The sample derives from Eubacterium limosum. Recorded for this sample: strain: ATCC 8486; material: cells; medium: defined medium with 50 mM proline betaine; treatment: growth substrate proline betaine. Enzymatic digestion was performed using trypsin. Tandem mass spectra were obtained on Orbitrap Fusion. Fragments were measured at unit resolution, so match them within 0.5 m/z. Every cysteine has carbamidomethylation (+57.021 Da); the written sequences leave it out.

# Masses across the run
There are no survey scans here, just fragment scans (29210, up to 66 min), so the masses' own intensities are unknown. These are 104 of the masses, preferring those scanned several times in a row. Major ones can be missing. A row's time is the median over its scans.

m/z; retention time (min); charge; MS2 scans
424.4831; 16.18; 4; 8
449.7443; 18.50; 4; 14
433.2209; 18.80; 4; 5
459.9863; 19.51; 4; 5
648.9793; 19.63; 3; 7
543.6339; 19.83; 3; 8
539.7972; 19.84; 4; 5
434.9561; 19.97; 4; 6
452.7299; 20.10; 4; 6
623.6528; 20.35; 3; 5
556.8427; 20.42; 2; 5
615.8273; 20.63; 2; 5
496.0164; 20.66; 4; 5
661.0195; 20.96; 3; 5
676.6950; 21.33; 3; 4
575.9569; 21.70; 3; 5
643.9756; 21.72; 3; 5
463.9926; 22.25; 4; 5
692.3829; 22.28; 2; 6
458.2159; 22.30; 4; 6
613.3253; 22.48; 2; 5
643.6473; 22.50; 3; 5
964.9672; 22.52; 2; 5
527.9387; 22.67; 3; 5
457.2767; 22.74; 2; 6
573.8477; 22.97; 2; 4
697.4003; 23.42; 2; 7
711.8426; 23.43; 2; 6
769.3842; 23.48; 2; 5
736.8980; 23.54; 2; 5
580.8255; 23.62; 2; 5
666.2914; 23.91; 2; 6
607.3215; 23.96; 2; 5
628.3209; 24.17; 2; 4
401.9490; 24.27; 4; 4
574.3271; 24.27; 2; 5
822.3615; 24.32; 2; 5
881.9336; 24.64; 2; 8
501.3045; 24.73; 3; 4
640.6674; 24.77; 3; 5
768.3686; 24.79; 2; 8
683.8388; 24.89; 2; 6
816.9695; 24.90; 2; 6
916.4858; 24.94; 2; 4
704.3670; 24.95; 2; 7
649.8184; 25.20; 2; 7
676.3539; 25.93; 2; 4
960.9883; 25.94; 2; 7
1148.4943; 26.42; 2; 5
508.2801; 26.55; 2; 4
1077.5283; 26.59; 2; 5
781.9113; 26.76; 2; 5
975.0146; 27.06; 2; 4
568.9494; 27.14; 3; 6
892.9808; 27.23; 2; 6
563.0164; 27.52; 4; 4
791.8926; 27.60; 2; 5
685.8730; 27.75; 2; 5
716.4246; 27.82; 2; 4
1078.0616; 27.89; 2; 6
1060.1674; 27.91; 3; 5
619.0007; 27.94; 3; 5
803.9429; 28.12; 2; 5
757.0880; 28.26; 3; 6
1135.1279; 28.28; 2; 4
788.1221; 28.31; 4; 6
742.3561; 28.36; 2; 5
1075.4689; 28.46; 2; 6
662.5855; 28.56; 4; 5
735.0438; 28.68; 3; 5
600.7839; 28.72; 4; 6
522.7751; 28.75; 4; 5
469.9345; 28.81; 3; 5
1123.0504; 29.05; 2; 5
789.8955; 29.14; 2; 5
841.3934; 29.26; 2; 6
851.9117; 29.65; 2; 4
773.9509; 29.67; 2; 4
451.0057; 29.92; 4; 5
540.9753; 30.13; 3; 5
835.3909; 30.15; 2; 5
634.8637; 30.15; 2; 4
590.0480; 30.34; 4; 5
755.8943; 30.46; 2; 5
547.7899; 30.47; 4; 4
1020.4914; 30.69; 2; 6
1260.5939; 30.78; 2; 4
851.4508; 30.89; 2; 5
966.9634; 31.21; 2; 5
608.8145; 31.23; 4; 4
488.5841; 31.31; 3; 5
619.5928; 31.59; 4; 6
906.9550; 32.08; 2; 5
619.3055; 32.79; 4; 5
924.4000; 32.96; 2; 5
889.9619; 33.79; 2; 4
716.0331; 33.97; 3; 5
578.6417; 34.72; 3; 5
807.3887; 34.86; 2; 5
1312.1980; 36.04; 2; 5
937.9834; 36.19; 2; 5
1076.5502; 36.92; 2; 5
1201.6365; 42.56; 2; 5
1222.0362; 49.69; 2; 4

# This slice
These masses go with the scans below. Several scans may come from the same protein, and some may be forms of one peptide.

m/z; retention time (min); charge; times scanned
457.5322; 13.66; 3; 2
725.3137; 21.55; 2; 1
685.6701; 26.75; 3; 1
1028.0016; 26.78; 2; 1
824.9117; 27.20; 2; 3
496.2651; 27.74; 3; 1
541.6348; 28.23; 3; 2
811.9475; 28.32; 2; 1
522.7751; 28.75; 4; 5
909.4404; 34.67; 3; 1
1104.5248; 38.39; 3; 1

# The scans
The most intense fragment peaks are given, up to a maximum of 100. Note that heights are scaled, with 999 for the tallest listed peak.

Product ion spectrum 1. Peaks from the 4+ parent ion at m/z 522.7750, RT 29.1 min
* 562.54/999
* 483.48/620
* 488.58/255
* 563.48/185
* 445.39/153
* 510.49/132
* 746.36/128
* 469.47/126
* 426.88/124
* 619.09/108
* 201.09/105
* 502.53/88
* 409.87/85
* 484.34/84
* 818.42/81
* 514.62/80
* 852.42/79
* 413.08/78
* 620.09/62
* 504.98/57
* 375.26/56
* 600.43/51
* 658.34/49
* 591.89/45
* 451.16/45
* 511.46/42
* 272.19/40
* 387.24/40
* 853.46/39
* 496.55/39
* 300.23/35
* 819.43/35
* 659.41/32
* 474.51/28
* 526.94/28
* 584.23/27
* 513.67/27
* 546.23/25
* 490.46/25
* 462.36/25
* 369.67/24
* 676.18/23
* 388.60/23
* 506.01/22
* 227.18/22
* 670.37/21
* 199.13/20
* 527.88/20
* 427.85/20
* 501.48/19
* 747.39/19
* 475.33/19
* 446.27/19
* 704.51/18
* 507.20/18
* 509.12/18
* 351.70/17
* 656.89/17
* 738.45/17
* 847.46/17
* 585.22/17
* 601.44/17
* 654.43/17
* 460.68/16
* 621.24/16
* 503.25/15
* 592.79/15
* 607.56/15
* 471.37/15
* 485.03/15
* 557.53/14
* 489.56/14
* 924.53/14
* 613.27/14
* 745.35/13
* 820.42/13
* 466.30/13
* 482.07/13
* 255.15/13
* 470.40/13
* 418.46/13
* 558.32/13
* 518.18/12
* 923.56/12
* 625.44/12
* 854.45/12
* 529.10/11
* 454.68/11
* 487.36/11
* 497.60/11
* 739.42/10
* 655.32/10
Fragment ions: 562.54 y9²⁺ | 619.09 y10²⁺ +I | 502.53 y13³⁺ +PGN | 584.23 b5 | 852.42 b8 +PGN | 426.88 b8²⁺ | 483.48 b9²⁺ +I | 600.43 b11²⁺ +AY | 853.46 b8 M+1
Match: IHFGEPGNIAYLRPNFSR
Match confidence: 0.99

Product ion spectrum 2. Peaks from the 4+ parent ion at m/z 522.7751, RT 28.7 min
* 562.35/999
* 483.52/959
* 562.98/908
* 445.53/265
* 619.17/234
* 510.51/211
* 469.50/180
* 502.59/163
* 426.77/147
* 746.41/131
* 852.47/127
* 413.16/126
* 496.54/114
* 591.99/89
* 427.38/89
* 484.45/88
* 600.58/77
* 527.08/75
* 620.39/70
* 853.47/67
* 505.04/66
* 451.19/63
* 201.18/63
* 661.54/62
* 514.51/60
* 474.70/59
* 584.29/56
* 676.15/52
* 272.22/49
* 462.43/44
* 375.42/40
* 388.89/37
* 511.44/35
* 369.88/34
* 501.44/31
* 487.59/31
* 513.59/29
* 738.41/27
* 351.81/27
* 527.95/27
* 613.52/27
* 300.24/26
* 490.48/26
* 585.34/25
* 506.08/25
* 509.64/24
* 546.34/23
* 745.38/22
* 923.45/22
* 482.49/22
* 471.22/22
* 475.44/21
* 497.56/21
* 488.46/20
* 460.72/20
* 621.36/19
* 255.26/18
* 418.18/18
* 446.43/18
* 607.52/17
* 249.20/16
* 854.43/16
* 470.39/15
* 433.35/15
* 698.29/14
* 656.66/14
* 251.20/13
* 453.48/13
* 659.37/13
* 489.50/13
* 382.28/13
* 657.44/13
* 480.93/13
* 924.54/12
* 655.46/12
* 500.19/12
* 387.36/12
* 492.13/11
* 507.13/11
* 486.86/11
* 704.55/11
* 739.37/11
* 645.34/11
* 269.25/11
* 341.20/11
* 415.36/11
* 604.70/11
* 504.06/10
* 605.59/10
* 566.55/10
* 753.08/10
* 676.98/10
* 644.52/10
Same precursor as scan 1 and at about the same time. The peaks in common include scan 1's b5, b8, b8²⁺, b9²⁺, y9²⁺, y10²⁺ and y13³⁺.
Fragment ions: 562.35 y9²⁺ | 619.17 y10²⁺ +I | 413.16 y10³⁺ | 502.59 y13³⁺ +PGN | 584.29 b5 | 738.41 b7 +PG | 852.47 b8 +N | 426.77 b8²⁺ | 483.52 b9²⁺ +I | 445.53 y7²⁺ or y11-NH3³⁺ | 585.34 b5 M+1 | 739.37 b7 M+1 | 853.47 b8 M+1
Match: IHFGEPGNIAYLRPNFSR
Match confidence: 0.99

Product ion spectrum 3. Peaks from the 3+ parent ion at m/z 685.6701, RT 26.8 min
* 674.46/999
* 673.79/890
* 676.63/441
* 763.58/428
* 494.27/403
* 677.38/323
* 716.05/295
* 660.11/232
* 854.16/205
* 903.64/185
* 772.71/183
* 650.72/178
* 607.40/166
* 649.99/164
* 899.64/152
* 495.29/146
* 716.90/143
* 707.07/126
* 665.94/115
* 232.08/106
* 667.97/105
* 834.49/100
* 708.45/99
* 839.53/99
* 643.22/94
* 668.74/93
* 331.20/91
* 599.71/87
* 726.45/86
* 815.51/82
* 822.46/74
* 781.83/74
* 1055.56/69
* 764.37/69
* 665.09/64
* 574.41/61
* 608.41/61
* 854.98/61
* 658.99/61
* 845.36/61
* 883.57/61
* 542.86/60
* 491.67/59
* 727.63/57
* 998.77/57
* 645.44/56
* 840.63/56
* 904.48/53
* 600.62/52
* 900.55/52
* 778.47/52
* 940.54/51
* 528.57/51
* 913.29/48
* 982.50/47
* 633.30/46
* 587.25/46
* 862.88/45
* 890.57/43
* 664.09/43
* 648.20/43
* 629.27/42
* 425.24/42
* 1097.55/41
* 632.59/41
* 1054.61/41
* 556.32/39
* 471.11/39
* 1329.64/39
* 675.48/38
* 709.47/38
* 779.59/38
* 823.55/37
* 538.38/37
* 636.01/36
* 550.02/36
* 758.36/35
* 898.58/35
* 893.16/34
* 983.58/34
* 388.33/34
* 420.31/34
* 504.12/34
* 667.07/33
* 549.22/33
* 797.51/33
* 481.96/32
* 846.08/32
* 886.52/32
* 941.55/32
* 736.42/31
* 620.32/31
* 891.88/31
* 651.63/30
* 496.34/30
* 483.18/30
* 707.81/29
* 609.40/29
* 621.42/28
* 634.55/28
Fragment ions: 232.08 y2 +GR | 331.20 y3 +V | 494.27 y4 +Y | 607.40 y5 +L | 708.45 y6 +T | 822.46 y7 +N | 982.50 y8 +C | 1097.55 y9 +D | 599.71 y10²⁺ +T | 778.47 y13²⁺ +PFL | 899.64 y16²⁺ +GGK | 674.46 b12²⁺ | 726.45 b7-H2O | 839.53 b8-H2O | 716.05 b13-H2O²⁺ | 854.16 b15-H2O²⁺ | 903.64 b16-H2O²⁺ | 495.29 y4 M+1 | 608.41 y5 M+1 | 709.47 y6 M+1 | 823.55 y7 M+1 | 840.63 b8-H2O M+1 | 983.58 y8 M+1
Match: EQGGKPFLTDCNTLYVGR
Match confidence: 0.99

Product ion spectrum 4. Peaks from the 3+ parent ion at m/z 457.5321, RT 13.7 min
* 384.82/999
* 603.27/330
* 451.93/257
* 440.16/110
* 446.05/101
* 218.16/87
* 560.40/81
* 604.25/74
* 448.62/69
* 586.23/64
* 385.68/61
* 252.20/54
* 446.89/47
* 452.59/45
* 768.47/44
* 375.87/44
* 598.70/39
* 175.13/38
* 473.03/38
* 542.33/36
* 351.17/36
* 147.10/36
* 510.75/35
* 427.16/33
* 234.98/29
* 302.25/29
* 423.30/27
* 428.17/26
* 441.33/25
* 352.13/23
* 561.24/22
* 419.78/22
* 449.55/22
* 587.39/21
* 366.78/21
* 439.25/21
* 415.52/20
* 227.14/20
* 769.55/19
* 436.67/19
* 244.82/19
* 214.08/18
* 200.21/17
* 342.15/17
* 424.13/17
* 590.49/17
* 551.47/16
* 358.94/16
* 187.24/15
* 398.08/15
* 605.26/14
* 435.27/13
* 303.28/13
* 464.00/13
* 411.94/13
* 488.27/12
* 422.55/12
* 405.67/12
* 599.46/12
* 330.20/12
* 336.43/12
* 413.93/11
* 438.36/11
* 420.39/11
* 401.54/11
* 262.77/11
Fragment ions: 175.13 y1 +R | 427.16 y3 +HD | 542.33 y4 +D | 768.47 y6 +PE | 384.82 y6²⁺ | 510.75 y8²⁺ +HD | 560.40 y9²⁺ +V | 252.20 b2 +NH | 351.17 b3 +V | 603.27 b5 +HD | 302.25 b5²⁺ | 451.93 precursor-H2O³⁺ | 604.25 b5 M+1 | 769.55 y6 M+1
Match: NHVHDPEDHDR
Match confidence: 0.99

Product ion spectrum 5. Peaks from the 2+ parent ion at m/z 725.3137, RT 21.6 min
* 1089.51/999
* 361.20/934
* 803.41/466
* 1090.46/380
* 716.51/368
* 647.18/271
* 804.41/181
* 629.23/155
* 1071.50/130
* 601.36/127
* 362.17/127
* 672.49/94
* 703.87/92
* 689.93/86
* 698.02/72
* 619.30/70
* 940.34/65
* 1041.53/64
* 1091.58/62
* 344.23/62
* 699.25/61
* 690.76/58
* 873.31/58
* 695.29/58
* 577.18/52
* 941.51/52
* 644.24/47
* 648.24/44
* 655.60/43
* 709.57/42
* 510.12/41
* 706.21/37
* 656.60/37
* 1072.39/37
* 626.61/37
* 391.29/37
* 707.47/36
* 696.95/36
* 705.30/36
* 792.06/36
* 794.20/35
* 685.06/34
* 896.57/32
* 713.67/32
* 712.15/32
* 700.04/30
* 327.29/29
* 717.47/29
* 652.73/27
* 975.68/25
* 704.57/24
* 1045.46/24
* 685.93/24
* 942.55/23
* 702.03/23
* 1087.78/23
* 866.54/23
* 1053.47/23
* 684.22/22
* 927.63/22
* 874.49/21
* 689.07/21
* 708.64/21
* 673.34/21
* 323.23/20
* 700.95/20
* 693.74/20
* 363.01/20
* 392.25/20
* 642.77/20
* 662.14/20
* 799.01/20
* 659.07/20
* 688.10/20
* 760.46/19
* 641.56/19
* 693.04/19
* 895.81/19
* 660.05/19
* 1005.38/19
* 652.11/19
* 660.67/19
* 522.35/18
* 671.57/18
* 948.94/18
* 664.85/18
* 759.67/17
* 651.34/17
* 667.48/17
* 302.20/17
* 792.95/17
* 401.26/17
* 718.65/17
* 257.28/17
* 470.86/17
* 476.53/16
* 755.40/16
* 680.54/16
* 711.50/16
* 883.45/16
Fragment ions: 361.20 y2 +WR | 577.18 y4 +TD | 706.21 y5 +E | 803.41 y6 +P | 940.34 y7 +H | 1041.53 y8 +T | 601.36 y9²⁺ +C | 510.12 b4 | 647.18 b5 +H | 873.31 b7 +PE | 1089.51 b9 +TD | 344.23 y2-NH3 | 629.23 b5-H2O | 1071.50 b9-H2O | 716.51 precursor-H2O²⁺ | 362.17 y2 M+1 | 648.24 b5 M+1 | 804.41 y6 M+1 | 874.49 b7 M+1 | 1072.39 b9-H2O M+1 | 1090.46 b9 M+1
Match: FTCTHPETDWR
Match confidence: 0.99

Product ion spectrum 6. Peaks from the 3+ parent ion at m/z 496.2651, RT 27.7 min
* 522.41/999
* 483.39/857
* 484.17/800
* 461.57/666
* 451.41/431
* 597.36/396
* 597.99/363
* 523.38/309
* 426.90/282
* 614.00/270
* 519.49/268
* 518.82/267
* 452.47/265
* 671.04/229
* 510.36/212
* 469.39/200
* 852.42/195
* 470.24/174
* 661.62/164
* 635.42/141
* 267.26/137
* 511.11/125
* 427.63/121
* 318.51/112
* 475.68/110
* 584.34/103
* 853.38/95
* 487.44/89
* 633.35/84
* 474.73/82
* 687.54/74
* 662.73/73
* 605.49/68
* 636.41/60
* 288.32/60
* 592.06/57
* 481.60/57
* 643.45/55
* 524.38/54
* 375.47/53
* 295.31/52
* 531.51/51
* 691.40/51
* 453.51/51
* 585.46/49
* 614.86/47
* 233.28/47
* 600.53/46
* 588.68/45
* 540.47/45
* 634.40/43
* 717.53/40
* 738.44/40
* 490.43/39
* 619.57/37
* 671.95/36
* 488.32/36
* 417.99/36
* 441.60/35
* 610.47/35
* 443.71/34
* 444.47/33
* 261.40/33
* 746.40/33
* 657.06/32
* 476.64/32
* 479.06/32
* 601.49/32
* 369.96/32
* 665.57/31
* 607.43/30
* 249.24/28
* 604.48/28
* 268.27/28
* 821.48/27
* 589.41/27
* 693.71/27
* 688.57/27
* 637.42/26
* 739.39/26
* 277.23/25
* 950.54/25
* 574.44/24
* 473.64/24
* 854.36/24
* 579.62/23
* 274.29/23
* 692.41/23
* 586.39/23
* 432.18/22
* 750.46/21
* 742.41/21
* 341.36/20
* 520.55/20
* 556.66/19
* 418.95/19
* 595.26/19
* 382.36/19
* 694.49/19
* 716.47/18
Compared with scan 1, this peptide measures about 601.30 Da lighter. Shared peaks include that scan's b5, b8, b8²⁺ and b9²⁺. Moved by the same mass, divided by the ion's charge: that scan's y10²⁺ to 318.51 (y5²⁺ here).
Fragment ions: 288.32 y2 +LR | 451.41 y3 +Y | 522.41 y4 +A | 635.42 y5 +I | 318.51 y5²⁺ | 584.34 b5 | 738.44 b7 +PG | 852.42 b8 +N | 426.90 b8²⁺ | 483.39 b9²⁺ +I | 518.82 b10²⁺ +A | 523.38 y4 M+1 | 585.46 b5 M+1 | 636.41 y5 M+1 | 853.38 b8 M+1
Match: IHFGEPGNIAYLR
Match confidence: 0.99

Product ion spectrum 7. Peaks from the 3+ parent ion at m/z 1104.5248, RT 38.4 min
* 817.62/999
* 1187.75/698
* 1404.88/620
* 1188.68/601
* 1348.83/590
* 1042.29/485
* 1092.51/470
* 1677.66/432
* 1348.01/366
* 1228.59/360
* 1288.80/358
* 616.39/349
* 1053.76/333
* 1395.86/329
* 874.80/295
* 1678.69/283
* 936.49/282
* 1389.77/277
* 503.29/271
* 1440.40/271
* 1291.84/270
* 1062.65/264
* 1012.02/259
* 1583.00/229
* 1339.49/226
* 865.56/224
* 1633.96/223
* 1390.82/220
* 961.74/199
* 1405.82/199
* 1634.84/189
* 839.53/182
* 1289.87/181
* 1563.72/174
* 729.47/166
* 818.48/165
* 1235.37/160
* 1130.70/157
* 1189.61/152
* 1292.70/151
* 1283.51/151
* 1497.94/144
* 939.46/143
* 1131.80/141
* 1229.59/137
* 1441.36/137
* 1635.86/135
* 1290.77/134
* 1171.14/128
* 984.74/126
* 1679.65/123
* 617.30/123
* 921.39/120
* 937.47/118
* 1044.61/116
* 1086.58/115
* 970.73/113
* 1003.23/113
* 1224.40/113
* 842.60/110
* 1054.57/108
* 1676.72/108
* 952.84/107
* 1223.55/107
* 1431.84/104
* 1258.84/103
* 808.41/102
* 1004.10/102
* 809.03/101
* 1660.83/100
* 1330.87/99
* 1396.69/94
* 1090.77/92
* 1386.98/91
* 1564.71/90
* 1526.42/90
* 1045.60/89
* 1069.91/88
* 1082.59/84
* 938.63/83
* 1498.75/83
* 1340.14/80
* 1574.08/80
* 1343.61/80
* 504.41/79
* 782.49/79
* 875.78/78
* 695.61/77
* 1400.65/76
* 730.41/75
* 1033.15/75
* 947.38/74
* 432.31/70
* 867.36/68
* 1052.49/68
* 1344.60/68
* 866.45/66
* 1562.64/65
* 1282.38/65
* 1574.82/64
Fragment ions: 432.31 y4 | 503.29 y5 +A | 616.39 y6 +I | 729.47 y7 +I | 842.60 y8 +L | 970.73 y9 +Q | 1130.70 y10 +C | 1187.75 y11 +G | 1288.80 y12 +T | 1389.77 y13 +T | 695.61 y13²⁺ | 1633.96 y15 +PF | 817.62 y15²⁺ | 874.80 y16²⁺ +N | 984.74 y18²⁺ +GY | 1042.29 y19²⁺ +N[+0.9840] | 1223.55 y22²⁺ +AYE | 1562.64 y28²⁺ | 936.49 b9 | 1228.59 b11 +YE | 1343.61 b12 +N[+0.9840] | 1400.65 b13 +G | 1563.72 b14 +Y | 782.49 b14²⁺ | 1677.66 b15 +N | 839.53 b15²⁺ | 1012.02 b18²⁺ +PFT | 1062.65 b19²⁺ +T | 1171.14 b21²⁺ +GC | 1235.37 b22²⁺ +Q | 1291.84 b23²⁺ +L | 1348.01 b24²⁺ +I | 1404.88 b25²⁺ +I | 1440.40 b26²⁺ +A | 1497.94 b27²⁺ +D | 1526.42 b28²⁺ +G | 1583.00 b29²⁺ +L | 1033.15 y19-H2O²⁺ | 1053.76 b19-H2O²⁺ | 1395.86 b25-H2O²⁺ | 865.56 b8 or y16-H2O²⁺ | 961.74 b17²⁺ or y26³⁺ | 504.41 y5 M+1 | 617.30 y6 M+1 | 730.41 y7 M+1 | 937.47 b9 M+1 | 1131.80 y10 M+1 | 1188.68 y11 M+1 | 1229.59 b11 M+1 | 1289.87 y12 M+1 | 1344.60 b12 M+1 | 1390.82 y13 M+1 | 1564.71 b14 M+1 | 1634.84 y15 M+1 | 1678.69 b15 M+1
Match: DALEHLDAAYEN[+0.9840]GYNPFTTGCQLIIADGLK at M+1
Match confidence: 0.90

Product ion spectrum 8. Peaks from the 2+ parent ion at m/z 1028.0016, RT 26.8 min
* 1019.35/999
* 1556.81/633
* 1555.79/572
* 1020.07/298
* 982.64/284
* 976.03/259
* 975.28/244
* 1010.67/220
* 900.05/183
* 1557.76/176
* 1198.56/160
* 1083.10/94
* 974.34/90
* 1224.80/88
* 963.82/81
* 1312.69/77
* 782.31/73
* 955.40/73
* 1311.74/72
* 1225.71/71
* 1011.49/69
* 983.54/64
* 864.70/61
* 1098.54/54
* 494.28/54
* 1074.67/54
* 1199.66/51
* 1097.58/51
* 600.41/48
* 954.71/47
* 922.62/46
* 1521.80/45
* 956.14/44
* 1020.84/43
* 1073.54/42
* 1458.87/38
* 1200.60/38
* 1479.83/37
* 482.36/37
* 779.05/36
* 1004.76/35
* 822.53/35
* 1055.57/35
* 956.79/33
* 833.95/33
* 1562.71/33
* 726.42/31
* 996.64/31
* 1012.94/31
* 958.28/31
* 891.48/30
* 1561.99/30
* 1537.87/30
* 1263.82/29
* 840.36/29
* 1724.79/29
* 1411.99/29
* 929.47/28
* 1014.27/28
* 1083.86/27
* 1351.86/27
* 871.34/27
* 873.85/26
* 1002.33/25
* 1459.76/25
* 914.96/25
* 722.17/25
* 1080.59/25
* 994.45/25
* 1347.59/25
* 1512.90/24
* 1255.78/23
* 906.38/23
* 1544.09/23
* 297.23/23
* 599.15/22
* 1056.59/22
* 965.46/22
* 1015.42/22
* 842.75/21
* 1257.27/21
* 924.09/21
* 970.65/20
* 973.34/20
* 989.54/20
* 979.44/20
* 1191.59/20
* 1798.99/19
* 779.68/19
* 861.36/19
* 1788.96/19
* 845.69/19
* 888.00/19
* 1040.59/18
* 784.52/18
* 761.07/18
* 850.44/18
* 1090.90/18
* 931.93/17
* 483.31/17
The same neutral mass as scan 3, in a different charge state and at about the same time. Shared peaks include that scan's y4, y7, y8 and y9.
Fragment ions: 494.28 y4 | 822.53 y7 +NTL | 982.64 y8 +C | 1097.58 y9 +D | 1198.56 y10 +T | 1311.74 y11 +L | 1458.87 y12 +F | 1555.79 y13 +P | 963.82 y17²⁺ | 1073.54 b10 | 1347.59 b12 +CN | 1724.79 b15 +TLY | 965.46 y8-NH3 | 1080.59 y9-NH3 | 1537.87 y13-H2O | 297.23 b3-H2O | 482.36 b5-H2O | 726.42 b7-H2O | 840.36 b8-NH3 | 1055.57 b10-H2O | 1019.35 precursor-H2O²⁺ | 983.54 y8 M+1 | 1199.66 y10 M+1 | 1459.76 y12 M+1 | 1556.81 y13 M+1
Match: EQGGKPFLTDCNTLYVGR
Match confidence: 0.99

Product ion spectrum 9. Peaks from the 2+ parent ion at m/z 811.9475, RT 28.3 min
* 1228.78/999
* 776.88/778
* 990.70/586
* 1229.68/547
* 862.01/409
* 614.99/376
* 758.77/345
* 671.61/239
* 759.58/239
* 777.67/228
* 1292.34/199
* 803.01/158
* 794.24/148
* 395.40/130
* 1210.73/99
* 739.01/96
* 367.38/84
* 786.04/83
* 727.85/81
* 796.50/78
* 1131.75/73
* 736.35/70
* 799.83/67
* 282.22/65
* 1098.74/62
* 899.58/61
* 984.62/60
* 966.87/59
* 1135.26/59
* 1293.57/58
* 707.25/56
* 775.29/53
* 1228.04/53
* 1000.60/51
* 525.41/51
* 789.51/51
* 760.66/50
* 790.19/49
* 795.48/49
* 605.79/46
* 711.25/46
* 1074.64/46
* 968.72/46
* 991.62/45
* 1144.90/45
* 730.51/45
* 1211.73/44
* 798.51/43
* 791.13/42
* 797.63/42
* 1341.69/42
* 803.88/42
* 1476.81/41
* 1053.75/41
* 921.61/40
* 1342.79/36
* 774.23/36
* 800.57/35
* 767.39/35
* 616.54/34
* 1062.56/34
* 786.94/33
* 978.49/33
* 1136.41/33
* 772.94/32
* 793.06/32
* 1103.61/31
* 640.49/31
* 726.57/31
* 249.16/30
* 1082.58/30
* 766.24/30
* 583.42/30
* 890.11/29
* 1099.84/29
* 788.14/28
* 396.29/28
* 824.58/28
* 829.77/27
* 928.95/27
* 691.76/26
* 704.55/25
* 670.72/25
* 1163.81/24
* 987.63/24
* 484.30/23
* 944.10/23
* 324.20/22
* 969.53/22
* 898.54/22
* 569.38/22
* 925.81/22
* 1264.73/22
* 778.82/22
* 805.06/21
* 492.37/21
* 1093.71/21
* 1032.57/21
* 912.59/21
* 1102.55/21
Fragment ions: 525.41 y4 | 640.49 y5 +D | 824.58 y7 +LA | 987.63 y8 +Y | 1074.64 y9 +S | 1131.75 y10 +G | 1228.78 y11 +P | 614.99 y11²⁺ | 671.61 y12²⁺ +I | 727.85 y13²⁺ +I | 776.88 y14²⁺ +P | 282.22 b3 +API | 395.40 b4 +I | 492.37 b5 +P | 912.59 b9 | 1098.74 b11 +AD | 739.01 b14²⁺ +QIH | 1210.73 y11-H2O | 367.38 a4 | 803.01 precursor-H2O²⁺ | 396.29 b4 M+1 | 1099.84 b11 M+1 | 1229.68 y11 M+1
Match: APIIPGSYLADQIHK
Match confidence: 0.99

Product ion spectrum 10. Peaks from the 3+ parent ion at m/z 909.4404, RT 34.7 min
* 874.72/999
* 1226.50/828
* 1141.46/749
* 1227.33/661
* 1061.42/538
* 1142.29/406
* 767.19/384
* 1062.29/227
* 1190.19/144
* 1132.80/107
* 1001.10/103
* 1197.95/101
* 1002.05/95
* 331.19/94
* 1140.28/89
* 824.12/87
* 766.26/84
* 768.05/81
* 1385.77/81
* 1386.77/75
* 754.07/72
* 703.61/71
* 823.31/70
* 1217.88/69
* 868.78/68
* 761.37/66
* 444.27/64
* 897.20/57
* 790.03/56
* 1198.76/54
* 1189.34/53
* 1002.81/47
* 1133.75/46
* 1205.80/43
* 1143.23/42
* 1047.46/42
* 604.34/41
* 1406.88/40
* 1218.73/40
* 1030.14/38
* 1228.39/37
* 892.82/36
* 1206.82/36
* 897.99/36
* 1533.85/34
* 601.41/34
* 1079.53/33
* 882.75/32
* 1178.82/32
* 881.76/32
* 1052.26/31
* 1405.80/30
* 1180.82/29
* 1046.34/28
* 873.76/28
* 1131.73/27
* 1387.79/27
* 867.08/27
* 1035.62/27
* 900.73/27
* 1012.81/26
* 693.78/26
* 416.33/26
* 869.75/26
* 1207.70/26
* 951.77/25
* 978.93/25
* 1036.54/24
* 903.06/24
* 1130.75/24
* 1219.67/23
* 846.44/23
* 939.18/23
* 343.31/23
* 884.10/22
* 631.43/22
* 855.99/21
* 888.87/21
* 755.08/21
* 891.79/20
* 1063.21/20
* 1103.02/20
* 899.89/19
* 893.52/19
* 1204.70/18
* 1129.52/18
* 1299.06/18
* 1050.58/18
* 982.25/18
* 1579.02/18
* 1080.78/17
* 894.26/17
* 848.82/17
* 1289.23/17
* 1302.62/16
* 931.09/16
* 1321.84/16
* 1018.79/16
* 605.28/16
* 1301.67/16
Fragment ions: 601.41 y5 | 1079.53 y9 | 1405.80 y12 +PND | 754.07 y13²⁺ +T | 939.18 y17²⁺ | 1061.42 y19²⁺ +PF | 1141.46 y20²⁺ +C | 1197.95 y21²⁺ +I | 1226.50 y22²⁺ +G | 331.19 b3 +CIG | 444.27 b4 +I | 604.34 b5 +C | 766.26 b14²⁺ | 605.28 b5 M+1
Match: CIGICPFDAIATPNDESFDVLNKK at M+2
Match confidence: 0.65
Other candidates: CIGICPFDAIATPNDESFDVLN[+0.9840]KK at M+1 (0.20); CIGICPFDAIATPN[+0.9840]DESFDVLNKK at M+1 (0.10)
The 1 Da shift has two readings: isotope or deamidation.

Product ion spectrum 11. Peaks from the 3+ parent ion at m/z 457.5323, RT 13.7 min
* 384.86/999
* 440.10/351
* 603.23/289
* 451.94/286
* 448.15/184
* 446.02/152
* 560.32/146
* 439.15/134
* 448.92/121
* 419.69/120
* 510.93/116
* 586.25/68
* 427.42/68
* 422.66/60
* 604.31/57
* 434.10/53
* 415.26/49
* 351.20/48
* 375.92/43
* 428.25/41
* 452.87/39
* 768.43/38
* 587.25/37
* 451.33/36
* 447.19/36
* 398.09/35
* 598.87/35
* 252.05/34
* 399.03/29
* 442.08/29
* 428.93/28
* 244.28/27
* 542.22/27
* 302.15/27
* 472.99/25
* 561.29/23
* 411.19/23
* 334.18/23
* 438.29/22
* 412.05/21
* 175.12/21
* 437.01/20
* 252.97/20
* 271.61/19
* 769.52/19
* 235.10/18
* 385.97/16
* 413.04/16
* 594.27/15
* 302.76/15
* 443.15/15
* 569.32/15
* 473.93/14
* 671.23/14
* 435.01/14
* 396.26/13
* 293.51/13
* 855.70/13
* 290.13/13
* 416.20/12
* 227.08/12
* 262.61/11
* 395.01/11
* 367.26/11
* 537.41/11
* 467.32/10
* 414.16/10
The same precursor as scan 4 and at about the same time. Shared peaks include that scan's b5²⁺, y1, y3, y4, y6, y6²⁺, y8²⁺ and y9²⁺.
Fragment ions: 175.12 y1 +R | 427.42 y3 +HD | 542.22 y4 +D | 768.43 y6 +PE | 384.86 y6²⁺ | 510.93 y8²⁺ +HD | 560.32 y9²⁺ +V | 419.69 y10³⁺ +H | 252.05 b2 +NH | 351.20 b3 +V | 603.23 b5 +HD | 302.15 b5²⁺ | 415.26 b7²⁺ +PE | 472.99 b8²⁺ +D | 598.87 b10²⁺ +HD | 334.18 b3-NH3 | 451.94 precursor-H2O³⁺ | 604.31 b5 M+1 | 769.52 y6 M+1
Match: NHVHDPEDHDR
Match confidence: 0.99

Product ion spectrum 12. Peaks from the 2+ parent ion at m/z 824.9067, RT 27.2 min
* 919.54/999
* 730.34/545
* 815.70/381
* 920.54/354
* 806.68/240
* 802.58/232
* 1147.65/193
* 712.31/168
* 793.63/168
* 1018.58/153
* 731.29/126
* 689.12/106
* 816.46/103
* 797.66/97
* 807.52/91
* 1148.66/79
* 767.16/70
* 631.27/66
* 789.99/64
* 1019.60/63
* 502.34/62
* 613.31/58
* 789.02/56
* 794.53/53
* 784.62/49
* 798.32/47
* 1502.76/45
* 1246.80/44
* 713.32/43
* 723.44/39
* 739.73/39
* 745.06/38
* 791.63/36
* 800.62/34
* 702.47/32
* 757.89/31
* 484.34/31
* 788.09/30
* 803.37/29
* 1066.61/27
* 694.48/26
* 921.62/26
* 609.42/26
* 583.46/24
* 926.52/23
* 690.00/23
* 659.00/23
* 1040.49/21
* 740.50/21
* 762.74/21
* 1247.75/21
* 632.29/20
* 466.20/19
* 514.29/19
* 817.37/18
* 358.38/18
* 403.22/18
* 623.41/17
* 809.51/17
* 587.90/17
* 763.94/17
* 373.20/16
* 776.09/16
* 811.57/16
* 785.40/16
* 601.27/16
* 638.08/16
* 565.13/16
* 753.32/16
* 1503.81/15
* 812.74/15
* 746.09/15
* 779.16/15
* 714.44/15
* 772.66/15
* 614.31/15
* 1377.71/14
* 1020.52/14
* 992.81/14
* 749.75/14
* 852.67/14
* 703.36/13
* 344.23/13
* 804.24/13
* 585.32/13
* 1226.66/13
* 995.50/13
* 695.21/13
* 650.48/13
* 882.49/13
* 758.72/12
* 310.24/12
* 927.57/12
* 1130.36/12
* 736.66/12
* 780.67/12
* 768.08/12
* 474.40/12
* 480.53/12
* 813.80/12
Fragment ions: 609.42 y5 | 723.44 y6 +N | 919.54 y8 +PV | 1018.58 y9 +V | 1147.65 y10 +E | 1246.80 y11 +V | 502.34 b5 | 631.27 b6 +E | 730.34 b7 +V | 926.52 b9 +PV | 1040.49 b10 +N | 1502.76 b14 | 484.34 b5-H2O | 613.31 b6-H2O | 712.31 b7-H2O | 815.70 precursor-H2O²⁺ | 614.31 b6-H2O M+1 | 632.29 b6 M+1 | 713.32 b7-H2O M+1 | 731.29 b7 M+1 | 920.54 y8 M+1 | 927.57 b9 M+1 | 1019.60 y9 M+1 | 1148.66 y10 M+1 | 1247.75 y11 M+1 | 1503.81 b14 M+1
Match: GTDEVEVPVNGEYIK
Match confidence: 0.99

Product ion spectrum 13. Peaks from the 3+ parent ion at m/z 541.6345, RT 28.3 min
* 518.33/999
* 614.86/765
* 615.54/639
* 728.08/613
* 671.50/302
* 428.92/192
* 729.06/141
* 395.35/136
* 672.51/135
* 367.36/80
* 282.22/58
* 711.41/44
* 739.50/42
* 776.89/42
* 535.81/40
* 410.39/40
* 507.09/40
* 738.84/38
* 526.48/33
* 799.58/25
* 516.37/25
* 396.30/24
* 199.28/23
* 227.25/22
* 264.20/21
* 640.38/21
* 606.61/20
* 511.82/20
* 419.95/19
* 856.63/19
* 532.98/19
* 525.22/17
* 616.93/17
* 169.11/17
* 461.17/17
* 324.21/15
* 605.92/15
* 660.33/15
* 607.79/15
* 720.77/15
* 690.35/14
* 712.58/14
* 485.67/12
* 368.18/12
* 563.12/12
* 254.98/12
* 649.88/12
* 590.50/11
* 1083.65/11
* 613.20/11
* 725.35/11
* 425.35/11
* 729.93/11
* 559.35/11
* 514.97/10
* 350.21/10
The same neutral mass as scan 9, in a different charge state and at about the same time. Shared peaks include scan 9's b3, b4, b14²⁺, y5, y11²⁺, y12²⁺, y13²⁺ and y14²⁺.
Fragment ions: 199.28 y3²⁺ +IHK | 640.38 y5 +DQ | 711.41 y6 +A | 614.86 y11²⁺ | 410.39 y11³⁺ | 671.50 y12²⁺ +I | 728.08 y13²⁺ +I | 776.89 y14²⁺ +P | 518.33 y14³⁺ | 282.22 b3 +API | 395.35 b4 +I | 799.58 b8 | 738.84 b14²⁺ | 264.20 b3-H2O | 367.36 a4 | 535.81 precursor-H2O³⁺ | 396.30 b4 M+1 | 712.58 y6 M+1
Match: APIIPGSYLADQIHK
Match confidence: 0.99

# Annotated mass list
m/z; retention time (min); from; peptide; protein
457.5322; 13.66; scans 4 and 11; NHVHDPEDHDR; 4Fe-4S ferredoxin (A0AAC9QXS8)
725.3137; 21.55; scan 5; FTCTHPETDWR; 4Fe-4S ferredoxin (A0AAC9QXS8)
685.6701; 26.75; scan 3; EQGGKPFLTDCNTLYVGR; 4Fe-4S ferredoxin (A0AAC9QXS8)
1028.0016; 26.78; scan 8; EQGGKPFLTDCNTLYVGR; 4Fe-4S ferredoxin (A0AAC9QXS8)
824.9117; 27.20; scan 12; GTDEVEVPVNGEYIK; 4Fe-4S ferredoxin (A0AAC9QXS8)
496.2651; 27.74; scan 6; IHFGEPGNIAYLR; 4Fe-4S ferredoxin (A0AAC9QXS8)
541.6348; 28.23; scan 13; APIIPGSYLADQIHK; 4Fe-4S ferredoxin (A0AAC9QXS8)
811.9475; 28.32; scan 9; APIIPGSYLADQIHK; 4Fe-4S ferredoxin (A0AAC9QXS8)
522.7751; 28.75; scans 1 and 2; IHFGEPGNIAYLRPNFSR; 4Fe-4S ferredoxin (A0AAC9QXS8)
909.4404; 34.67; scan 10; CIGICPFDAIATPNDESFDVLNKK at M+2 (uncertain); 4Fe-4S ferredoxin (A0AAC9QXS8)
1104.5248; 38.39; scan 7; DALEHLDAAYEN[+0.9840]GYNPFTTGCQLIIADGLK at M+1; 4Fe-4S ferredoxin (A0AAC9QXS8)

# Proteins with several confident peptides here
- Scans 1, 2, 3, 4, 5, 6, 7, 8, 9, 10, 11, 12 and 13: 9 peptides of 4Fe-4S ferredoxin (B2M23_20100, A0AAC9QXS8). These scans cover residues 47-64, 72-89, 92-136, 231-254 and 317-353 of its 375 residues.